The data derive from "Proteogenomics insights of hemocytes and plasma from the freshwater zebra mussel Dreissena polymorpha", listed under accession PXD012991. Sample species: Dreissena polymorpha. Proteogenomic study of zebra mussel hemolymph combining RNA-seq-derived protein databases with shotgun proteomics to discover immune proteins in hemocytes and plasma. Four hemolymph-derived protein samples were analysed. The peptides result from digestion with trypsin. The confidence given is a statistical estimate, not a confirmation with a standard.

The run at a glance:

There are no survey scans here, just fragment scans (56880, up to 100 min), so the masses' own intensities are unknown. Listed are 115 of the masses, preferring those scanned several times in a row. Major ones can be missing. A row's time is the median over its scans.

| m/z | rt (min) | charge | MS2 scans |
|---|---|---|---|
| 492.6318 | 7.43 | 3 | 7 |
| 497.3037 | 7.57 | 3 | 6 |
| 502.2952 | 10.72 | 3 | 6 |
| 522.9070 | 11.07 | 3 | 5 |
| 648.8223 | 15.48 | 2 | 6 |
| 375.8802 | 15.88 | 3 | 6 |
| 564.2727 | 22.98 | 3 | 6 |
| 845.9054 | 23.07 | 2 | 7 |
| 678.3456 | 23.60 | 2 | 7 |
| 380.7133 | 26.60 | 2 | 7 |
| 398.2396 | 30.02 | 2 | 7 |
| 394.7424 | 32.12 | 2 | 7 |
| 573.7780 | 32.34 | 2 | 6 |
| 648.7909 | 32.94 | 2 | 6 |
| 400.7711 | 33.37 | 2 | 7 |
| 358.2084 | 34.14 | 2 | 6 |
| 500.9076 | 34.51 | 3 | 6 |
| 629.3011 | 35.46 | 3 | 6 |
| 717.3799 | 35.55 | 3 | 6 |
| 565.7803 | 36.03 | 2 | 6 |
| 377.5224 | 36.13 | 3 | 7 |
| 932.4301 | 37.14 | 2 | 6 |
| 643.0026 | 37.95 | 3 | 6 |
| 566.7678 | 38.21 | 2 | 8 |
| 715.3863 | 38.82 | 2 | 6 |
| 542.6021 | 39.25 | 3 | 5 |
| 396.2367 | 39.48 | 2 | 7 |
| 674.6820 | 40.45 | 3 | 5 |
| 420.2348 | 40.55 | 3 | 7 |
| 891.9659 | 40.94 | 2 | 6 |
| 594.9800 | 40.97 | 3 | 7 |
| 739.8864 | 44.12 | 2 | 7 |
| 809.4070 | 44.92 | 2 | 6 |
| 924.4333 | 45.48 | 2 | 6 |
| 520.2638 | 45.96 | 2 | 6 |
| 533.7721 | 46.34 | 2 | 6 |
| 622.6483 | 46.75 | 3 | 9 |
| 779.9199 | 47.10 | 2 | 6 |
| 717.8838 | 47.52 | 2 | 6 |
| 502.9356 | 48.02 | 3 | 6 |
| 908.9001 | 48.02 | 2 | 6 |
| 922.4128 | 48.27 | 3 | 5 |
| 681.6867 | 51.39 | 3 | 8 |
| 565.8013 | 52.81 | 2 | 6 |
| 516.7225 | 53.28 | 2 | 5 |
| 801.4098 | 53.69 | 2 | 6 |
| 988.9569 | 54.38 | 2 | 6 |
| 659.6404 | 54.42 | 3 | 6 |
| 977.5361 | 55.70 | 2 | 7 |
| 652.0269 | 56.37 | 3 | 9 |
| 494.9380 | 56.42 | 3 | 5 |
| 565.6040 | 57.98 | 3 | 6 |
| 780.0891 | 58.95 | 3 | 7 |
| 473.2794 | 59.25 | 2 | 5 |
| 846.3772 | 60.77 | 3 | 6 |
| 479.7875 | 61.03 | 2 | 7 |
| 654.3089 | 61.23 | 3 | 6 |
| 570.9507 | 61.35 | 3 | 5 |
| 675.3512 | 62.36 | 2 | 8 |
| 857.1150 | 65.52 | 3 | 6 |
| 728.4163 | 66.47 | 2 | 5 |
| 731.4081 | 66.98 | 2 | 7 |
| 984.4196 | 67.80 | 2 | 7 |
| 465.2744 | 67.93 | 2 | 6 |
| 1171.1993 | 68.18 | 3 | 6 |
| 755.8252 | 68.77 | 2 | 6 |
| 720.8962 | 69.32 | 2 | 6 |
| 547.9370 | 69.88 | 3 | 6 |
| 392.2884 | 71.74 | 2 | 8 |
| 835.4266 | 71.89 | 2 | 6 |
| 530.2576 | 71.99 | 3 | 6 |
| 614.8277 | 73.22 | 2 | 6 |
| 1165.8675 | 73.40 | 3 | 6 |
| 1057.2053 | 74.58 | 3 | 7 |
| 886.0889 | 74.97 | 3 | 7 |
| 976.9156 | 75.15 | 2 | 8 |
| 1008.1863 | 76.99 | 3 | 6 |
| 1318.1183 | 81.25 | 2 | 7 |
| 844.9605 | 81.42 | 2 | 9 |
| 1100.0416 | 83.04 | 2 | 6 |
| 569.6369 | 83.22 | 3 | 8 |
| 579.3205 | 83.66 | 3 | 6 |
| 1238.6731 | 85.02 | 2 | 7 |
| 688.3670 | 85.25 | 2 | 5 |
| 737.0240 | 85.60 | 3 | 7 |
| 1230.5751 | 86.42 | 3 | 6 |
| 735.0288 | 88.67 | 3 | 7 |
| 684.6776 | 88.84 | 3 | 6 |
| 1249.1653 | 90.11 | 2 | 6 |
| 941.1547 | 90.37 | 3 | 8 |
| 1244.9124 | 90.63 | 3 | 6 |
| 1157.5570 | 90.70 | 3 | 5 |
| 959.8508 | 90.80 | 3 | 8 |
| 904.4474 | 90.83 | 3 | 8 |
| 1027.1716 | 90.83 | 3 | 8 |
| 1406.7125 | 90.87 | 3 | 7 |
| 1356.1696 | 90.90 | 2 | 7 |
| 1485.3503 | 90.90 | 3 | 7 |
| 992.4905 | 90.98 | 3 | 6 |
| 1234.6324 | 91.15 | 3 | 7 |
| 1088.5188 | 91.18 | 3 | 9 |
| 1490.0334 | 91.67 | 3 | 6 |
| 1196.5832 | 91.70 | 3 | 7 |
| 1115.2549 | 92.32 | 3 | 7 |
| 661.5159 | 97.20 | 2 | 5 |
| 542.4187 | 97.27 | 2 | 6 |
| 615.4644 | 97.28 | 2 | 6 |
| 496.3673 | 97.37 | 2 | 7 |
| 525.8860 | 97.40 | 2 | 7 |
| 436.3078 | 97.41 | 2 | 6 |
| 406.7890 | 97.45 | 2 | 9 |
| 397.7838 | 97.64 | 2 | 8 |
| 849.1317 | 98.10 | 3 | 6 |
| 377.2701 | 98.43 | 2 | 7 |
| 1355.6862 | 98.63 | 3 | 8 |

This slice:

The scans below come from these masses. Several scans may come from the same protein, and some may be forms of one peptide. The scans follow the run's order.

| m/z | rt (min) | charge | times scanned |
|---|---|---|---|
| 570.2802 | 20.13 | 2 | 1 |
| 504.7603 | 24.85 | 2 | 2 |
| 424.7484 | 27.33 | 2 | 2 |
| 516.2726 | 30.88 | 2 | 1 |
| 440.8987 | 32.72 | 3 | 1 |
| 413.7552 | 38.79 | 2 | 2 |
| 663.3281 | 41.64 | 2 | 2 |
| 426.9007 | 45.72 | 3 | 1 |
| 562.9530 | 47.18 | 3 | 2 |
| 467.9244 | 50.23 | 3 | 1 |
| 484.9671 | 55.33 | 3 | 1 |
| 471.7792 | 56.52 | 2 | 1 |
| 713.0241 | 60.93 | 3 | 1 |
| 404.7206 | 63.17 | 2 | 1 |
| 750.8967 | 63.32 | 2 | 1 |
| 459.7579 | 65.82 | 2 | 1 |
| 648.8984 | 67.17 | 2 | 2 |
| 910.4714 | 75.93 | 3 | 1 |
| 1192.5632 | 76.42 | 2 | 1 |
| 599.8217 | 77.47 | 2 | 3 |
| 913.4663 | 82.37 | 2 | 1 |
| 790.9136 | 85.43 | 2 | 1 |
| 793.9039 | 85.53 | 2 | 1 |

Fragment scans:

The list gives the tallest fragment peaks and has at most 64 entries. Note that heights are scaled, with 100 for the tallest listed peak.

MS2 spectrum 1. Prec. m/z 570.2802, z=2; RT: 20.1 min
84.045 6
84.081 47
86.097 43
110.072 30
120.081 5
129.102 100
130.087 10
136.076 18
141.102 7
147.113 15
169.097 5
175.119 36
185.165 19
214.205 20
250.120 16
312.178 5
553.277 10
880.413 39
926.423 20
Matched peaks: -
Proposed sequence: not identified

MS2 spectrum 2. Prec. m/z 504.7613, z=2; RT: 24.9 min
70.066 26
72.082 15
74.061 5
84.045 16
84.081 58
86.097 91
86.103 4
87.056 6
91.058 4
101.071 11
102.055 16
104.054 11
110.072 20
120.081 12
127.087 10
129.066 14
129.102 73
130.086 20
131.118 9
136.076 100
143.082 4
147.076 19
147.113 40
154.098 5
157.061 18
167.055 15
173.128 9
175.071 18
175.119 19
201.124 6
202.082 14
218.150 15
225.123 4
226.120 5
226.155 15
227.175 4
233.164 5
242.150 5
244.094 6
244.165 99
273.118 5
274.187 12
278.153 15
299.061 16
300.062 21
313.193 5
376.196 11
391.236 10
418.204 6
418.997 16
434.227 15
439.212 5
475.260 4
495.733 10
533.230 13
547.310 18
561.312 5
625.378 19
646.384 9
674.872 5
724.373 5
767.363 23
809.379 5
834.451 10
Matched peaks:
m/z 147.113: y1
m/z 218.150: y2
m/z 434.227: y4
m/z 547.310: y5
m/z 646.384: y6
m/z 834.451: y8
m/z 175.071: b2
m/z 129.102: y1-H2O
m/z 130.086: y1-NH3
m/z 201.124: y2-NH3
m/z 157.061: b2-H2O
m/z 244.094: b3-H2O
m/z 147.076: a2
m/z 72.082: imm V
m/z 74.061: imm T
m/z 84.045: imm E-H2O
m/z 84.081: imm K-NH3
m/z 86.097: imm L/I
m/z 102.055: imm E
Proposed sequence: SSSTVLSEAK
Estimated confidence: high, 90%
Source protein: NACHT domain-containing protein (DPMN_091575, A0A9D4QZD1)

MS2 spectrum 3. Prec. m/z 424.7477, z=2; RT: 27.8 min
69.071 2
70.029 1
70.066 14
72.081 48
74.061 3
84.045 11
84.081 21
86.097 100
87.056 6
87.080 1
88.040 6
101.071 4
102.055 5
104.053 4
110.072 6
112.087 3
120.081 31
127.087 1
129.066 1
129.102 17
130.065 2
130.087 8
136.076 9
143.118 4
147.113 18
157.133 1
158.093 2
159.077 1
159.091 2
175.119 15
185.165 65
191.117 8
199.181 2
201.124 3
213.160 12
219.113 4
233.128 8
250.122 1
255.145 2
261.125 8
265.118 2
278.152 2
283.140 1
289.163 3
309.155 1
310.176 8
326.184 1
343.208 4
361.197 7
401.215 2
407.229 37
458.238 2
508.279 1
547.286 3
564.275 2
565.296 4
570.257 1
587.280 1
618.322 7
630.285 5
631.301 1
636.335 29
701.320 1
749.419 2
Matched peaks:
m/z 147.113: y1
m/z 310.176: y2
m/z 407.229: y3
m/z 508.279: y4
m/z 565.296: y5
m/z 636.335: y6
m/z 749.419: y7
m/z 213.160: b2
m/z 129.102: y1-H2O
m/z 130.087: y1-NH3
m/z 547.286: y5-H2O
m/z 618.322: y6-H2O
m/z 185.165: a2
m/z 101.071: AG-CO internal
m/z 129.066: AG internal
m/z 159.077: GT internal
m/z 233.128: PY-CO internal
m/z 261.125: PY internal
m/z 70.066: imm P
m/z 72.081: imm V
m/z 74.061: imm T
m/z 84.081: imm K-NH3
m/z 86.097: imm L/I
m/z 136.076: imm Y
Proposed sequence: VIAGTPYK
Estimated confidence: very high, 99%
Source protein: proton-translocating NAD(P)(+) transhydrogenase (DPMN_021025, A0A9D4NLI1)

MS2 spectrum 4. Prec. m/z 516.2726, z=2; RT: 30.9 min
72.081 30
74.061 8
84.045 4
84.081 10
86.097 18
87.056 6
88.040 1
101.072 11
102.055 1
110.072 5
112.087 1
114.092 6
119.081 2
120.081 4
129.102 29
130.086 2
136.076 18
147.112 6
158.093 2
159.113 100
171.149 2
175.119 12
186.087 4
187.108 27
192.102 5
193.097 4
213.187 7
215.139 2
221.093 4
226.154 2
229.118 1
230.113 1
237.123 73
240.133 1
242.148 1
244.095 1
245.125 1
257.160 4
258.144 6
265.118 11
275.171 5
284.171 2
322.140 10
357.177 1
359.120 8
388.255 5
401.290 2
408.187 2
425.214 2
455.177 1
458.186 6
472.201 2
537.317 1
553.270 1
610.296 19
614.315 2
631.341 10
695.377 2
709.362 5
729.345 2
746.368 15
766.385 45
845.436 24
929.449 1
Matched peaks:
m/z 147.112: y1
m/z 275.171: y2
m/z 388.255: y3
m/z 631.341: y5
m/z 746.368: y6
m/z 845.436: y7
m/z 187.108: b2
m/z 129.102: y1-H2O
m/z 130.086: y1-NH3
m/z 257.160: y2-H2O
m/z 258.144: y2-NH3
m/z 614.315: y5-NH3
m/z 729.345: y6-NH3
m/z 159.113: a2
m/z 242.148: LQ internal
m/z 244.095: NE internal
m/z 357.177: NEL internal
m/z 359.120: DNE internal
m/z 458.186: VDNE internal
m/z 472.201: DNEL internal
m/z 72.081: imm V
m/z 84.045: imm E-H2O
m/z 84.081: imm K-NH3
m/z 86.097: imm L/I
m/z 87.056: imm N
m/z 88.040: imm D
m/z 101.072: imm Q
m/z 102.055: imm E
Proposed sequence: SVVDNELQK
Estimated confidence: very high, 99%
Source protein: Dynamin N-terminal domain-containing protein (DPMN_169964, A0A9D4DVC2)
Probable second peptide in the scan: TYGVGQYSR, 2+, precursor 515.75. Ions: y1 175.119, b2 265.118, b3 322.140, y3 425.214, y4 553.270, y5 610.296, y6 709.362, y7 766.385, y8 929.449

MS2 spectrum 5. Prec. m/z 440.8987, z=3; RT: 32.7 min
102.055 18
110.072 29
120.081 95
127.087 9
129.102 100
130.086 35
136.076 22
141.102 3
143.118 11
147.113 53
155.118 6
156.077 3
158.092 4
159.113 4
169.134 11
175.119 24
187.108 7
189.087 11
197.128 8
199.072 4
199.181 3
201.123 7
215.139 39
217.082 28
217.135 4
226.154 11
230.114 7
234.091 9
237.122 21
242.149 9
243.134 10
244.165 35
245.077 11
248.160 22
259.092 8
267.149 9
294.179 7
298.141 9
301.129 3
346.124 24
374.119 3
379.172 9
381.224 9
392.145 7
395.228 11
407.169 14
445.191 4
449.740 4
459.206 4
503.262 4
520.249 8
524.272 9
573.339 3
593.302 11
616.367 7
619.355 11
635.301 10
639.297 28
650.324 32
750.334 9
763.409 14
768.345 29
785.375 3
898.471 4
Matched peaks:
m/z 147.113: y1
m/z 244.165: y2
m/z 381.224: y3
m/z 593.302: y5
m/z 650.324: y6
m/z 763.409: y7
m/z 187.108: b2
m/z 445.191: b4
m/z 129.102: y1-H2O
m/z 130.086: y1-NH3
m/z 226.154: y2-H2O
m/z 298.141: b3-H2O
m/z 159.113: a2
m/z 346.124: SEE internal
m/z 407.169: GPDH internal
m/z 459.206: SEEI internal
m/z 102.055: imm E
m/z 110.072: imm H
Proposed sequence: VSEEILGPDHPK
Estimated confidence: very high, 99%
Source protein: NACHT domain-containing protein (DPMN_091575, A0A9D4QZD1)

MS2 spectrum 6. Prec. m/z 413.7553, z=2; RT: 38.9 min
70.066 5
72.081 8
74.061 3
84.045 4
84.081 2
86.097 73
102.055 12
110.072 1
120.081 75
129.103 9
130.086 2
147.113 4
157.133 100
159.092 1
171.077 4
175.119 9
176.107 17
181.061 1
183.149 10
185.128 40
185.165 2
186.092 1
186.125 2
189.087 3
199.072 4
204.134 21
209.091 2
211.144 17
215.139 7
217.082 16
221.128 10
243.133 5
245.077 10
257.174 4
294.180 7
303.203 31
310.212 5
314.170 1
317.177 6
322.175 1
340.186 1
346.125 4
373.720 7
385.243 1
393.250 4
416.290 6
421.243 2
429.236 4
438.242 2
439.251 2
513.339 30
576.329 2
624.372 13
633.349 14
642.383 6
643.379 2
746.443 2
Matched peaks:
m/z 147.113: y1
m/z 204.134: y2
m/z 303.203: y3
m/z 416.290: y4
m/z 513.339: y5
m/z 257.174: y5^2
m/z 642.383: y6
m/z 185.128: b2
m/z 314.170: b3
m/z 129.103: y1-H2O
m/z 130.086: y1-NH3
m/z 186.125: y2-H2O
m/z 624.372: y6-H2O
m/z 157.133: a2
m/z 183.149: PI-CO internal
m/z 211.144: PI internal
m/z 215.139: LE-CO internal
m/z 243.133: LE internal
m/z 310.212: PIV internal
m/z 322.175: LEP-H2O internal
m/z 340.186: LEP internal
m/z 70.066: imm P
m/z 72.081: imm V
m/z 84.045: imm E-H2O
m/z 84.081: imm K-NH3
m/z 86.097: imm L/I
m/z 102.055: imm E
Proposed sequence: ALEPIVGK
Estimated confidence: very high, 99%
Source protein: Dynamin N-terminal domain-containing protein (DPMN_169964, A0A9D4DVC2)

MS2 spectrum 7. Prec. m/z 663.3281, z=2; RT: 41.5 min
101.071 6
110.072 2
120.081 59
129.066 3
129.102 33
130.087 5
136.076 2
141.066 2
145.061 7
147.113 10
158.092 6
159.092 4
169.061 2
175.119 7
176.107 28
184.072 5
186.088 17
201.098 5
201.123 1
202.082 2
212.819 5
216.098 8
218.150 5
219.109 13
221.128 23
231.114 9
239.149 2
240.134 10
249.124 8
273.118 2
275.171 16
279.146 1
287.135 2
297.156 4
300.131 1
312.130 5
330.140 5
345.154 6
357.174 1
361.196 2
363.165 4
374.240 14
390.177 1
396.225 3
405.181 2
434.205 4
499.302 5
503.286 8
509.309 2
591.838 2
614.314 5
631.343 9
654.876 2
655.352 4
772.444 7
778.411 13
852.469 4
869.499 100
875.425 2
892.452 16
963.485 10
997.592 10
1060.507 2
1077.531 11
Matched peaks:
m/z 147.113: y1
m/z 218.150: y2
m/z 275.171: y3
m/z 374.240: y4
m/z 503.286: y5
m/z 631.343: y6
m/z 778.411: y7
m/z 892.452: y8
m/z 963.485: y9
m/z 1077.531: y10
m/z 249.124: b2
m/z 363.165: b3
m/z 434.205: b4
m/z 129.102: y1-H2O
m/z 130.087: y1-NH3
m/z 201.123: y2-NH3
m/z 614.314: y6-NH3
m/z 875.425: y8-NH3
m/z 1060.507: y10-NH3
m/z 231.114: b2-H2O
m/z 345.154: b3-H2O
m/z 221.128: a2
m/z 129.066: GA internal
m/z 158.092: NA-CO internal
m/z 186.088: NA internal
m/z 216.098: TN internal
m/z 287.135: TNA internal
m/z 300.131: NAN internal
m/z 357.174: QEV internal
m/z 390.177: NFQ internal
m/z 101.071: imm Q
m/z 120.081: imm F
Proposed sequence: FTNANFQEVGAK
Estimated confidence: very high, 99%
Source protein: proton-translocating NAD(P)(+) transhydrogenase (DPMN_021025, A0A9D4NLI1)
Probable second peptide in the scan: GSGQKPGLQIWR, 2+, precursor 663.87. Ions: b2 145.061, y1 175.119, b3 202.082, b4 330.140, y2 361.196, y6 772.444, y7 869.499, y8 997.592

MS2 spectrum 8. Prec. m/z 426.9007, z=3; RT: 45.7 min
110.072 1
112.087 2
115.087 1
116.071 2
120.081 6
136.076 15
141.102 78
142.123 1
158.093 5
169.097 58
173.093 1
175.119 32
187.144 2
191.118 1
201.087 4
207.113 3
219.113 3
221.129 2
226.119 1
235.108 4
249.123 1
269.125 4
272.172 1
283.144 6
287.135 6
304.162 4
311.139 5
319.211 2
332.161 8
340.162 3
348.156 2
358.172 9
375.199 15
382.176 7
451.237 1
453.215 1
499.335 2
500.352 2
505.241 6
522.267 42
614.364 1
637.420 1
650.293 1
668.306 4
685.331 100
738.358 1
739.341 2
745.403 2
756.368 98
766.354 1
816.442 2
Matched peaks:
m/z 175.119: y1
m/z 272.172: y2
m/z 499.335: y4
m/z 614.364: y5
m/z 745.403: y6
m/z 816.442: y7
m/z 158.093: y1-NH3
m/z 187.144: a2
m/z 112.087: imm R-NH3
m/z 120.081: imm F
Proposed sequence: LTTFAMDKVPR
Estimated confidence: high, 90%
Source protein: proton-translocating NAD(P)(+) transhydrogenase (DPMN_021025, A0A9D4NLI1)

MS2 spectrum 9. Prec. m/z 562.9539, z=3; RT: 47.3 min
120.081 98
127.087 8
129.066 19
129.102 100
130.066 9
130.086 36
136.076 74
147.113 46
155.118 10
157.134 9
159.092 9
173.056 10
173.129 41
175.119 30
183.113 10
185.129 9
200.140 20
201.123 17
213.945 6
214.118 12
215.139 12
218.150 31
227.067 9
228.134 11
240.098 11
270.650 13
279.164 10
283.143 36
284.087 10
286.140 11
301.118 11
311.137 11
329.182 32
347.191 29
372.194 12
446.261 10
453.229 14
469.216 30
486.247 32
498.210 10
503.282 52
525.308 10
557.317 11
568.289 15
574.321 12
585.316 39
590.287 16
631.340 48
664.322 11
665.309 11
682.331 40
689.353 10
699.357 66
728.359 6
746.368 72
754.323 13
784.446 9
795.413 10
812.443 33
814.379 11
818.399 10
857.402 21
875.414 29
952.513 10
Matched peaks:
m/z 147.113: y1
m/z 218.150: y2
m/z 347.191: y3
m/z 446.261: y4
m/z 503.282: y5
m/z 574.321: y6
m/z 631.340: y7
m/z 746.368: y8
m/z 875.414: y9
m/z 486.247: b4
m/z 585.316: b5
m/z 699.357: b6
m/z 812.443: b7
m/z 129.102: y1-H2O
m/z 130.086: y1-NH3
m/z 200.140: y2-H2O
m/z 201.123: y2-NH3
m/z 329.182: y3-H2O
m/z 728.359: y8-H2O
m/z 857.402: y9-H2O
m/z 469.216: b4-NH3
m/z 568.289: b5-NH3
m/z 682.331: b6-NH3
m/z 795.413: b7-NH3
m/z 557.317: a5
m/z 784.446: a7
m/z 129.066: GA internal
m/z 173.056: DG internal
m/z 214.118: NV internal
m/z 228.134: NI internal
m/z 286.140: GVE internal
m/z 159.092: imm W
Proposed sequence: KGWNVNIEDGAGVEAK
Estimated confidence: very high, 99%
Source protein: proton-translocating NAD(P)(+) transhydrogenase (DPMN_021025, A0A9D4NLI1)

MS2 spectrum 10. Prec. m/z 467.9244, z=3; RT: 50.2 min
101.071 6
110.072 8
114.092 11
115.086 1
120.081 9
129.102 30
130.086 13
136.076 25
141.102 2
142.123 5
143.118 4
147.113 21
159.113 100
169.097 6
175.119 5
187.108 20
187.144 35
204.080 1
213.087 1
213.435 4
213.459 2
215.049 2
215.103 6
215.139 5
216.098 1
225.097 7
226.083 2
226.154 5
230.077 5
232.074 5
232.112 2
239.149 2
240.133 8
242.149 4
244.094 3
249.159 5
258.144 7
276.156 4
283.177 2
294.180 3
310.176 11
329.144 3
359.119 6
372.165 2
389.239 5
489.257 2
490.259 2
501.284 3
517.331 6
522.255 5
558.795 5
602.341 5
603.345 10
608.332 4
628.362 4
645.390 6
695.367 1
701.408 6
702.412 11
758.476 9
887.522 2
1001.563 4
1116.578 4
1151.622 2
Compared with scan 4, this peptide measures about 370.22 Da heavier. Recurring here: scan 4's b2 and y1. Shifted by that mass: that scan's y2 to 645.390 (y5 here), y3 to 758.476 (y6 here), y5 to 1001.563 (y8 here), y6 to 1116.578 (y9 here).
Matched peaks:
m/z 147.113: y1
m/z 276.156: y2
m/z 389.239: y3
m/z 517.331: y4
m/z 645.390: y5
m/z 758.476: y6
m/z 887.522: y7
m/z 1001.563: y8
m/z 501.284: y8^2
m/z 1116.578: y9
m/z 558.795: y9^2
m/z 608.332: y10^2
m/z 187.108: b2
m/z 129.102: y1-H2O
m/z 130.086: y1-NH3
m/z 258.144: y2-H2O
m/z 628.362: y5-NH3
m/z 169.097: b2-H2O
m/z 159.113: a2
m/z 215.103: VD internal
m/z 216.098: NE-CO internal
m/z 226.083: NE-H2O internal
m/z 230.077: DN internal
m/z 242.149: LQ internal
m/z 244.094: NE internal
m/z 329.144: VDN internal
m/z 359.119: DNE internal
m/z 101.071: imm Q
Proposed sequence: SVVDNELQKLEK
Estimated confidence: very high, 99%
Source protein: Dynamin N-terminal domain-containing protein (DPMN_169964, A0A9D4DVC2)

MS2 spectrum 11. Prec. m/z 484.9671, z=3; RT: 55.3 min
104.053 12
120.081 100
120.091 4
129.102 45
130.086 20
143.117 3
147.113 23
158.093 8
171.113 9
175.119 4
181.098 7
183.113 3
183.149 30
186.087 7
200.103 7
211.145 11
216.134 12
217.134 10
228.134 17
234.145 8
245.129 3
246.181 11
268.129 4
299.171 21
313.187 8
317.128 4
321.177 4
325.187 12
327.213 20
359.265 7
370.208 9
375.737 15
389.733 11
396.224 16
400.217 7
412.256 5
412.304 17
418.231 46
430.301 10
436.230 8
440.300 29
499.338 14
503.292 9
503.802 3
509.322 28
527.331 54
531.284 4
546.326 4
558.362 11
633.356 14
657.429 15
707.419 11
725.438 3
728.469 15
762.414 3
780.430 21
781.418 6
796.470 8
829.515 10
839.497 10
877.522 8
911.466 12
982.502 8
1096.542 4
Matched peaks:
m/z 147.113: y1
m/z 246.181: y2
m/z 359.265: y3
m/z 430.301: y4
m/z 558.362: y5
m/z 657.429: y6
m/z 728.469: y7
m/z 829.515: y8
m/z 327.213: b3
m/z 440.300: b4
m/z 527.331: b5
m/z 725.438: b7
m/z 796.470: b8
m/z 129.102: y1-H2O
m/z 130.086: y1-NH3
m/z 120.081: b2-NH3^2
m/z 509.322: b5-H2O
m/z 707.419: b7-H2O
m/z 389.733: b8-H2O^2
m/z 877.522: b9-H2O
m/z 503.292: b10-H2O^2
m/z 412.304: a4
m/z 499.338: a5
m/z 143.117: VA-CO internal
m/z 171.113: VA internal
m/z 200.103: QA internal
m/z 228.134: VQ internal
m/z 299.171: AVQ internal
m/z 313.187: QAL internal
m/z 370.208: AVQA internal
m/z 400.217: TAVQ internal
m/z 412.256: VQAL internal
Proposed sequence: RVAISPTAVQALVK
Estimated confidence: very high, 99%
Source protein: proton-translocating NAD(P)(+) transhydrogenase (DPMN_021025, A0A9D4NLI1)
Probable second peptide in the scan: FPLNAMFSKPSSK, 3+, precursor 485.26. Ions: y2 234.145, b2 245.129, y3 321.177, y4 418.231, y5 546.326, y6 633.356, y7 780.430, y8 911.466, y9 982.502, y10 1096.542

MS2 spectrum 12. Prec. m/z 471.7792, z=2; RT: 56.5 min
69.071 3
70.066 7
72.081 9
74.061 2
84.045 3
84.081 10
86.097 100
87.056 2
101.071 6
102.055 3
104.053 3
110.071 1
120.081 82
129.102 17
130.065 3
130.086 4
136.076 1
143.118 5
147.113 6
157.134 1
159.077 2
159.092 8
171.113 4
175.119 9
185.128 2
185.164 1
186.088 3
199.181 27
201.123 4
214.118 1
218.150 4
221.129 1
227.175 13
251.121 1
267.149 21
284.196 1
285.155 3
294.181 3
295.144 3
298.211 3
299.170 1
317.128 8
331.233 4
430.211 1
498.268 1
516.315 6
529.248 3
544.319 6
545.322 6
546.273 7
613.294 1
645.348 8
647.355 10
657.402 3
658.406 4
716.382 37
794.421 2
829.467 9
Matched peaks:
m/z 175.119: y1
m/z 546.273: y4
m/z 645.348: y5
m/z 716.382: y6
m/z 829.467: y7
m/z 227.175: b2
m/z 298.211: b3
m/z 529.248: y4-NH3
m/z 199.181: a2
m/z 143.118: AV-CO internal
m/z 157.134: LA-CO internal
m/z 171.113: AV internal
m/z 185.128: LA internal
m/z 214.118: VN internal
m/z 284.196: LAV internal
m/z 285.155: AVN internal
m/z 72.081: imm V
m/z 86.097: imm L/I
m/z 87.056: imm N
m/z 159.092: imm W
Proposed sequence: ILAVNWAR
Estimated confidence: very high, 98%
Source protein: CTP synthase (DPMN_056411, A0A9D4CRP4)

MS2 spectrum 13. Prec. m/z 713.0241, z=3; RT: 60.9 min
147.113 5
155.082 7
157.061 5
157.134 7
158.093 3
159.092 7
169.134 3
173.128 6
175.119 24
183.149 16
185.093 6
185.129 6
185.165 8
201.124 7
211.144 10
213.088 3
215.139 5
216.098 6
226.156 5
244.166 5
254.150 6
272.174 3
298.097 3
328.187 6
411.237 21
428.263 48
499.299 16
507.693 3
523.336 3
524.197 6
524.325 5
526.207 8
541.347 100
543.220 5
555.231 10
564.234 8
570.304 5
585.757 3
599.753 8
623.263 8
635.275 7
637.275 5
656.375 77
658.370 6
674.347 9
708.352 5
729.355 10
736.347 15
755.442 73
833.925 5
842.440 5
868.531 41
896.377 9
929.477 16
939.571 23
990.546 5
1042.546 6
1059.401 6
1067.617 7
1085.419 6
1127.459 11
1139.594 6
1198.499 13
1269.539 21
Matched peaks: -
Proposed sequence: no reliable match

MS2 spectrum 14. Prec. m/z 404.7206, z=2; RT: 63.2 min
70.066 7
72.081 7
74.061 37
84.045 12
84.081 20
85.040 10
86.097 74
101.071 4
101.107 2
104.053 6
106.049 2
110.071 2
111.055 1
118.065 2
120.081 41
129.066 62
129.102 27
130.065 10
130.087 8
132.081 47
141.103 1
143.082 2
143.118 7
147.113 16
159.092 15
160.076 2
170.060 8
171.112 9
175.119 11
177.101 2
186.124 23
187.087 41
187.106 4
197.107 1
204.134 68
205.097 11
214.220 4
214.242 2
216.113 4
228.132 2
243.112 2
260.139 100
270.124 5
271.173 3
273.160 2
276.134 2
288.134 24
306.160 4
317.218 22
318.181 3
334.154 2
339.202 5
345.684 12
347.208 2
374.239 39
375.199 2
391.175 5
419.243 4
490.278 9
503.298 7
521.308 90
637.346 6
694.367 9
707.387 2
Matched peaks:
m/z 147.113: y1
m/z 204.134: y2
m/z 317.218: y3
m/z 374.239: y4
m/z 521.308: y5
m/z 707.387: y6
m/z 288.134: b2
m/z 129.102: y1-H2O
m/z 130.087: y1-NH3
m/z 186.124: y2-H2O
m/z 187.106: y2-NH3
m/z 345.684: y6-NH3^2
m/z 270.124: b2-H2O
m/z 74.061: a1
m/z 260.139: a2
m/z 177.101: FG-CO internal
m/z 205.097: FG internal
m/z 228.132: GLG internal
m/z 306.160: WF-CO internal
m/z 334.154: WF internal
m/z 391.175: WFG internal
m/z 84.081: imm K-NH3
m/z 86.097: imm L/I
m/z 101.107: imm K
m/z 120.081: imm F
m/z 159.092: imm W
Proposed sequence: TWFGLGK
Estimated confidence: very high, 99%
Source protein: Uncharacterized protein (DPMN_045064, A0A9D4HX05)
Probable second peptide in the scan: LGFAMLR, 2+, precursor 404.23. Ions: b2 171.112, y1 175.119, b3 318.181, y3 419.243, y4 490.278, y5 637.346, y6 694.367

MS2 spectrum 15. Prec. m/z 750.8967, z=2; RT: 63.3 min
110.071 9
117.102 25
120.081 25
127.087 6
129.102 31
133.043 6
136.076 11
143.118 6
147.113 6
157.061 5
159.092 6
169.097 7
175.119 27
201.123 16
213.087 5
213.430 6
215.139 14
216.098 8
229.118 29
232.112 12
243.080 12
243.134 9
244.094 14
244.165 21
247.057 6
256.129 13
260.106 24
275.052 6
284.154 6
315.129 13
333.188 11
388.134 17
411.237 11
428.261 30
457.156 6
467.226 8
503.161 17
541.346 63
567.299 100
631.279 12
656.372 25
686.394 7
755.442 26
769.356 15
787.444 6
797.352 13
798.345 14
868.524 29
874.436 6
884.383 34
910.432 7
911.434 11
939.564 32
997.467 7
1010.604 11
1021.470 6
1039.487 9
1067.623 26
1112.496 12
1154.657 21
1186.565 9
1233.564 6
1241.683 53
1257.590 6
Matched peaks:
m/z 175.119: y1
m/z 428.261: y4
m/z 541.346: y5
m/z 656.372: y6
m/z 755.442: y7
m/z 868.524: y8
m/z 939.564: y9
m/z 1010.604: y10
m/z 1067.623: y11
m/z 1154.657: y12
m/z 1241.683: y13
m/z 260.106: b2
m/z 411.237: y4-NH3
m/z 232.112: a2
m/z 216.098: SGA internal
m/z 133.043: imm C(cam)
Proposed sequence: VC(+57.02)SSGAALVDLPGVR
Estimated confidence: very high, 99%
Source protein: Dynamin N-terminal domain-containing protein (DPMN_169964, A0A9D4DVC2)

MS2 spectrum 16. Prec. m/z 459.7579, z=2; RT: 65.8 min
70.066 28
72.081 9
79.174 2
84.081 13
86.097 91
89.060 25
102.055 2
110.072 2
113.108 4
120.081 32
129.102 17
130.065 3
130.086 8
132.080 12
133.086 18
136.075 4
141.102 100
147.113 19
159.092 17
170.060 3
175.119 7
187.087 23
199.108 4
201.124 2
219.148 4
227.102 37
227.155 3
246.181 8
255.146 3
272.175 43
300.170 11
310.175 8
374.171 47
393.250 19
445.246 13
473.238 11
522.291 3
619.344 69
Matched peaks:
m/z 147.113: y1
m/z 246.181: y2
m/z 393.250: y3
m/z 522.291: y4
m/z 619.344: y5
m/z 310.175: y5^2
m/z 300.170: b2
m/z 129.102: y1-H2O
m/z 130.086: y1-NH3
m/z 272.175: a2
m/z 199.108: PE-CO internal
m/z 227.102: PE internal
m/z 374.171: PEF internal
m/z 473.238: PEFV internal
m/z 70.066: imm P
m/z 72.081: imm V
m/z 84.081: imm K-NH3
m/z 86.097: imm L/I
m/z 102.055: imm E
m/z 120.081: imm F
m/z 159.092: imm W
Proposed sequence: LWPEFVK
Estimated confidence: very high, 98%
Source protein: Growth hormone-inducible transmembrane protein (DPMN_026517, A0A9D4LRT0)

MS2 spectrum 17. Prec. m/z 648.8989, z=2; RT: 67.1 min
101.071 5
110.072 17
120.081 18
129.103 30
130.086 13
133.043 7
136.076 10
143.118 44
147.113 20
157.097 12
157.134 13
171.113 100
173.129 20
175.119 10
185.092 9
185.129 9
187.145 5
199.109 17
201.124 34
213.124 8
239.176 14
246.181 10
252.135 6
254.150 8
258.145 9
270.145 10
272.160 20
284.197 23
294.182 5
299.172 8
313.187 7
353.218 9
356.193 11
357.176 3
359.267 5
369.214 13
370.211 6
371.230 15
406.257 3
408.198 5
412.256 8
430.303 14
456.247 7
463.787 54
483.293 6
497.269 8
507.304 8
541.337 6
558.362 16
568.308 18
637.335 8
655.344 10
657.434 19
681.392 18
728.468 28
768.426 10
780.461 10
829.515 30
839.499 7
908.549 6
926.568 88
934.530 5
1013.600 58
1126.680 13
Against scan 11, the neutral mass is about 156.10 Da lighter. Shared peaks include that scan's y1, y2, y3, y4, y5, y6, y7 and y8. Moved by the same mass: that scan's b3 to 171.113 (b2 here), b4 to 284.197 (b3 here), b5 to 371.230 (b4 here).
Matched peaks:
m/z 147.113: y1
m/z 246.181: y2
m/z 359.267: y3
m/z 430.303: y4
m/z 558.362: y5
m/z 657.434: y6
m/z 728.468: y7
m/z 829.515: y8
m/z 926.568: y9
m/z 463.787: y9^2
m/z 1013.600: y10
m/z 507.304: y10^2
m/z 1126.680: y11
m/z 171.113: b2
m/z 284.197: b3
m/z 371.230: b4
m/z 129.103: y1-H2O
m/z 130.086: y1-NH3
m/z 541.337: y5-NH3
m/z 406.257: y8-H2O^2
m/z 908.549: y9-H2O
m/z 353.218: b4-H2O
m/z 143.118: a2
m/z 157.097: SP-CO internal
m/z 157.134: AI-CO internal
m/z 173.129: IS-CO internal
m/z 185.092: SP internal
m/z 185.129: AI internal
m/z 199.109: PT internal
m/z 201.124: IS internal
m/z 252.135: PTA-H2O internal
m/z 254.150: AIS-H2O internal
m/z 270.145: PTA internal
m/z 272.160: AIS internal
m/z 299.172: AVQ internal
m/z 313.187: QAL internal
m/z 357.176: SPTA internal
m/z 369.214: AISP internal
m/z 370.211: AVQA internal
m/z 412.256: VQAL internal
m/z 497.269: PTAVQ internal
m/z 568.308: PTAVQA internal
m/z 101.071: imm Q
Proposed sequence: VAISPTAVQALVK
Estimated confidence: very high, 99%
Source protein: proton-translocating NAD(P)(+) transhydrogenase (DPMN_021025, A0A9D4NLI1)

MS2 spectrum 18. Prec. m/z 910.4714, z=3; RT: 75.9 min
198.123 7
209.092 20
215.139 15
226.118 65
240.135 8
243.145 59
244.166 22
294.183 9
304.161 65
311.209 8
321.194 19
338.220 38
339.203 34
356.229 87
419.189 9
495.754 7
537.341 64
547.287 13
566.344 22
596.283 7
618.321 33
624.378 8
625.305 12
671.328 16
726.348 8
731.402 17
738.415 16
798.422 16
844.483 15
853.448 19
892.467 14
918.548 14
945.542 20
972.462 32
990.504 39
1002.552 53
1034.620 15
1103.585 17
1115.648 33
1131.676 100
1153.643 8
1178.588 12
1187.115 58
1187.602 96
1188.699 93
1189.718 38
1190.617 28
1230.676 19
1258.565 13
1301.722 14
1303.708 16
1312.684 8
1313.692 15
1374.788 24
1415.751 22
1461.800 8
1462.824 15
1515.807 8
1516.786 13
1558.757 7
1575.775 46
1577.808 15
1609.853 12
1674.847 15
Matched peaks:
m/z 738.415: y6
m/z 853.448: y7
m/z 990.504: y8
m/z 495.754: y8^2
m/z 1103.585: y9
m/z 1190.617: y10
m/z 1303.708: y11
m/z 972.462: b8
m/z 304.161: y5-H2O^2
Proposed sequence: VSLFC(+57.02)HVEPQQVLSIHDLSSIYR with an M+2 precursor
Estimated confidence: high, 90%
Source protein: CTP synthase (DPMN_056411, A0A9D4CRP4)

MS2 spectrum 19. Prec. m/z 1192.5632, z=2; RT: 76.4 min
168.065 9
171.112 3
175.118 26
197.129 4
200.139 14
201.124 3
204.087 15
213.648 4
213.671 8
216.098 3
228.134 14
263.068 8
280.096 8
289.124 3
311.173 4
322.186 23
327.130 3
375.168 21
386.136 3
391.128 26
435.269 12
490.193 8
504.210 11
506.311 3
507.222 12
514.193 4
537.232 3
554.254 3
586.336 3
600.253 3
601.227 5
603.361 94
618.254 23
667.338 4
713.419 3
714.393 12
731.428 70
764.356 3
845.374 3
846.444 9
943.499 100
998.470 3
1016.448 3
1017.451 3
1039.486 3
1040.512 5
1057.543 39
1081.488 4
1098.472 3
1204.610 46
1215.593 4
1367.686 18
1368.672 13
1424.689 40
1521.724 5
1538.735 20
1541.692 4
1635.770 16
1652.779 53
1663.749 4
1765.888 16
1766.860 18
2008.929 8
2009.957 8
Matched peaks: -
Proposed sequence: no peptide assigned
Several fragments fit a peptide of similar m/z: NIM(+15.99)DQINNGYFNPDQPALFR, 2+, precursor 1192.06. Ions: y1 175.118, b2 228.134, y2 322.186, b3 375.168, y3 435.269, b4 490.193, y4 506.311, y5 603.361, b5 618.254, y7 846.444, y8 943.499, b9 1016.448, y9 1057.543, y10 1204.610, y12 1424.689, y13 1538.735, y14 1652.779

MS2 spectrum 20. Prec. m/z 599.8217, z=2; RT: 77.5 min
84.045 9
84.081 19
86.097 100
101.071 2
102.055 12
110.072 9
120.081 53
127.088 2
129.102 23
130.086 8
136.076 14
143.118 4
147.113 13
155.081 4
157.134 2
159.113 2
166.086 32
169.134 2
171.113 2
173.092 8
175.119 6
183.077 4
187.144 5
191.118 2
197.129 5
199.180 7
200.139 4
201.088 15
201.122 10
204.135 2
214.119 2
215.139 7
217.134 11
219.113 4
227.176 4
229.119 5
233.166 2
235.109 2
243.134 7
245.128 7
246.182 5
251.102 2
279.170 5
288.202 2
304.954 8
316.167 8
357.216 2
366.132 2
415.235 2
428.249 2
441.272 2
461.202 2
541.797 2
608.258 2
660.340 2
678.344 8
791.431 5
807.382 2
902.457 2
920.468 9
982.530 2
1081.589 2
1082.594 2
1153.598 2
Matched peaks:
m/z 166.086: y1
m/z 279.170: y2
m/z 200.139: b2
m/z 428.249: b4
m/z 678.344: b6
m/z 791.431: b7
m/z 920.468: b8
m/z 660.340: b6-H2O
m/z 902.457: b8-H2O
m/z 201.122: ID-CO internal
m/z 215.139: IE-CO internal
m/z 229.119: ID internal
m/z 243.134: IE internal
m/z 251.102: SY internal
m/z 357.216: KID internal
m/z 366.132: DSY internal
m/z 84.045: imm E-H2O
m/z 84.081: imm K-NH3
m/z 86.097: imm L/I
m/z 102.055: imm E
m/z 120.081: imm F
m/z 136.076: imm Y
Proposed sequence: AKIDSYIEIF
Estimated confidence: very high, 99%
Source protein: V-type proton ATPase subunit (DPMN_193103, A0A9D4B7X2)

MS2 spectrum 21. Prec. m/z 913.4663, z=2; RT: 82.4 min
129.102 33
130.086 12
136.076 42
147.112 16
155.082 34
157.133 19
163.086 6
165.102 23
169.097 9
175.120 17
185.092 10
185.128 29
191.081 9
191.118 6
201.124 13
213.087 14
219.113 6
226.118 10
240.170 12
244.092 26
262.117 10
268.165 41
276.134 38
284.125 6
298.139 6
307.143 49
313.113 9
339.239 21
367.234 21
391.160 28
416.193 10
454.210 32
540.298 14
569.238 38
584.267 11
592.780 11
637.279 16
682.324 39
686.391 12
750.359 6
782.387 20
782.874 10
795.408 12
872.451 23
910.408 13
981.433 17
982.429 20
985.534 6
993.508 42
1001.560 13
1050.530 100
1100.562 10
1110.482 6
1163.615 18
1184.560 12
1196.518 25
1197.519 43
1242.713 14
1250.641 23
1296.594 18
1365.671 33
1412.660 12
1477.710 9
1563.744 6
Matched peaks:
m/z 147.112: y1
m/z 307.143: y2
m/z 454.210: y3
m/z 569.238: y4
m/z 682.324: y5
m/z 795.408: y6
m/z 993.508: y8
m/z 1050.530: y9
m/z 1163.615: y10
m/z 1250.641: y11
m/z 1365.671: y12
m/z 185.128: b2
m/z 129.102: y1-H2O
m/z 130.086: y1-NH3
m/z 157.133: a2
m/z 268.165: LGP internal
m/z 391.160: FQD internal
Proposed sequence: LAFQDSLGPTILDFC(+57.02)K with an M+1 precursor
Estimated confidence: very high, 99%
Source protein: NACHT domain-containing protein (DPMN_091575, A0A9D4QZD1)

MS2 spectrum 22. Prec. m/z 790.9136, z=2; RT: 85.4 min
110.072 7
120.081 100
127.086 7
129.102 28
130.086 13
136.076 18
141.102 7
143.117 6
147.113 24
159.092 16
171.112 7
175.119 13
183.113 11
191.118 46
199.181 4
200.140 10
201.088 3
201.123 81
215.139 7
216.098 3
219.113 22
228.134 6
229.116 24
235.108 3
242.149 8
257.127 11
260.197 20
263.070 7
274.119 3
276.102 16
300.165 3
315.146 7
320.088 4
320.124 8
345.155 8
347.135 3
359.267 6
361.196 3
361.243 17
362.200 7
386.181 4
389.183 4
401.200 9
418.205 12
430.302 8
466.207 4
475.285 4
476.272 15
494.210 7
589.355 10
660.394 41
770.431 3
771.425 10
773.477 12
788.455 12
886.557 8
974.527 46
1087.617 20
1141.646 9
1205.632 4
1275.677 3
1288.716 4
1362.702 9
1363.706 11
Matched peaks:
m/z 147.113: y1
m/z 260.197: y2
m/z 361.243: y3
m/z 476.272: y4
m/z 589.355: y5
m/z 660.394: y6
m/z 788.455: y7
m/z 974.527: y8
m/z 1087.617: y9
m/z 1275.677: y11
m/z 1362.702: y12
m/z 219.113: b2
m/z 494.210: b5
m/z 129.102: y1-H2O
m/z 130.086: y1-NH3
m/z 771.425: y7-NH3
m/z 345.155: b4-H2O
m/z 191.118: a2
m/z 201.123: LD-CO internal
m/z 215.139: TL internal
m/z 229.116: LD internal
m/z 235.108: FS internal
m/z 276.102: SGM internal
m/z 315.146: WQ internal
m/z 386.181: WQA internal
m/z 389.183: SGML internal
m/z 401.200: ALDT internal
m/z 120.081: imm F
m/z 159.092: imm W
m/z 1363.706: y12 13C
Proposed sequence: AFSGMLWQALDTLK
Estimated confidence: very high, 99%
Source protein: Dynamin N-terminal domain-containing protein (DPMN_169964, A0A9D4DVC2)

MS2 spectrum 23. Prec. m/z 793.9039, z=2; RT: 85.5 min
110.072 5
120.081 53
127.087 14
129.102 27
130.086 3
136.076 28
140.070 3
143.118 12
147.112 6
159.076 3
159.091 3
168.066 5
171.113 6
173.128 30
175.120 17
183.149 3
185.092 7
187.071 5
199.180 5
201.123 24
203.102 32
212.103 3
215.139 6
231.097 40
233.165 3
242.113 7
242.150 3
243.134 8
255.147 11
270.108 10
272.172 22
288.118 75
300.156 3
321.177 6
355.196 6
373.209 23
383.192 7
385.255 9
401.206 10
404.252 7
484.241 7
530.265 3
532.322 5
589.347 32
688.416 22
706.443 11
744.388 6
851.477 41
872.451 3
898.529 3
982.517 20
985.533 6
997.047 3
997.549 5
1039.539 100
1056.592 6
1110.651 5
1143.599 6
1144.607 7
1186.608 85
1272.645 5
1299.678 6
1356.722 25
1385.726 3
Matched peaks:
m/z 175.120: y1
m/z 272.172: y2
m/z 385.255: y3
m/z 532.322: y4
m/z 589.347: y5
m/z 688.416: y6
m/z 851.477: y7
m/z 982.517: y8
m/z 1039.539: y9
m/z 1186.608: y10
m/z 1299.678: y11
m/z 1356.722: y12
m/z 231.097: b2
m/z 288.118: b3
m/z 401.206: b4
m/z 255.147: y2-NH3
m/z 270.108: b3-H2O
m/z 383.192: b4-H2O
m/z 530.265: b5-H2O
m/z 203.102: a2
m/z 373.209: a4
m/z 143.118: GL-CO internal
m/z 159.076: EG-CO internal
m/z 171.113: GL internal
m/z 187.071: EG internal
m/z 300.156: EGL internal
m/z 120.081: imm F
m/z 136.076: imm Y
Proposed sequence: TEGLFGMYVGFLPR
Estimated confidence: very high, 99%
Source protein: Uncharacterized protein (DPMN_045064, A0A9D4HX05)

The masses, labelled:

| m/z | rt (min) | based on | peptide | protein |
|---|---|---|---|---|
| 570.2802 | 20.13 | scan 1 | unlabelled | - |
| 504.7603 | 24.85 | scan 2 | SSSTVLSEAK | NACHT domain-containing protein (A0A9D4QZD1) |
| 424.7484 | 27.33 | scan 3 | VIAGTPYK | proton-translocating NAD(P)(+) transhydrogenase (A0A9D4NLI1) |
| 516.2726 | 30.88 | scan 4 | SVVDNELQK | Dynamin N-terminal domain-containing protein (A0A9D4DVC2) |
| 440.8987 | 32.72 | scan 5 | VSEEILGPDHPK | NACHT domain-containing protein (A0A9D4QZD1) |
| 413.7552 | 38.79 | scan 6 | ALEPIVGK | Dynamin N-terminal domain-containing protein (A0A9D4DVC2) |
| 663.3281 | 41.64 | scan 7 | FTNANFQEVGAK | proton-translocating NAD(P)(+) transhydrogenase (A0A9D4NLI1) |
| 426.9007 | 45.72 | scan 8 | LTTFAMDKVPR | proton-translocating NAD(P)(+) transhydrogenase (A0A9D4NLI1) |
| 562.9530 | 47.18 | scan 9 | KGWNVNIEDGAGVEAK | proton-translocating NAD(P)(+) transhydrogenase (A0A9D4NLI1) |
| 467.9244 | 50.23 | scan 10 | SVVDNELQKLEK | Dynamin N-terminal domain-containing protein (A0A9D4DVC2) |
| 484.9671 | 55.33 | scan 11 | RVAISPTAVQALVK | proton-translocating NAD(P)(+) transhydrogenase (A0A9D4NLI1) |
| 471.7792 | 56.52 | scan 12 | ILAVNWAR | CTP synthase (A0A9D4CRP4) |
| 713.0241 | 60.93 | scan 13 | unlabelled | - |
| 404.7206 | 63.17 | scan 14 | TWFGLGK | Uncharacterized protein (A0A9D4HX05) |
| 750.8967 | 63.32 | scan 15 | VC(+57.02)SSGAALVDLPGVR | Dynamin N-terminal domain-containing protein (A0A9D4DVC2) |
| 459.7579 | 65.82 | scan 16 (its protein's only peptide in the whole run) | LWPEFVK | Growth hormone-inducible transmembrane protein (A0A9D4LRT0) (rests on one peptide) |
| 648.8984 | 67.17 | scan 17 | VAISPTAVQALVK | proton-translocating NAD(P)(+) transhydrogenase (A0A9D4NLI1) |
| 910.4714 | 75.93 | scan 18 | VSLFC(+57.02)HVEPQQVLSIHDLSSIYR with an M+2 precursor | CTP synthase (A0A9D4CRP4) |
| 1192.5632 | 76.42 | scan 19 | unlabelled | - |
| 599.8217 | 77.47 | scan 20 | AKIDSYIEIF | V-type proton ATPase subunit (A0A9D4B7X2) |
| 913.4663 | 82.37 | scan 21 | LAFQDSLGPTILDFC(+57.02)K with an M+1 precursor | NACHT domain-containing protein (A0A9D4QZD1) |
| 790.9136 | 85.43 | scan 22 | AFSGMLWQALDTLK | Dynamin N-terminal domain-containing protein (A0A9D4DVC2) |
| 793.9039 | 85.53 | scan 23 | TEGLFGMYVGFLPR | Uncharacterized protein (A0A9D4HX05) |

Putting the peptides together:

- Scans 2, 5 and 21: 3 peptides of NACHT domain-containing protein (DPMN_091575, A0A9D4QZD1). These scans cover residues 227-242, 596-605 and 980-991 of its 1204 residues.
- Scans 3, 7, 8, 9, 11 and 17: 6 peptides of proton-translocating NAD(P)(+) transhydrogenase (DPMN_021025, A0A9D4NLI1). These scans cover residues 46-53, 69-110 and 164-174 of its 214 residues.
- Scans 4, 6, 10, 15 and 22: 5 peptides of Dynamin N-terminal domain-containing protein (DPMN_169964, A0A9D4DVC2). These scans cover residues 247-261, 402-421 and 503-516 of its 767 residues.
- Scans 12 and 18: 2 peptides of CTP synthase (DPMN_056411, A0A9D4CRP4). These scans cover residues 230-252 and 384-391 of its 609 residues.
- Scans 14 and 23: 2 peptides of Uncharacterized protein (DPMN_045064, A0A9D4HX05). These scans cover residues 41-47 and 65-78 of its 298 residues.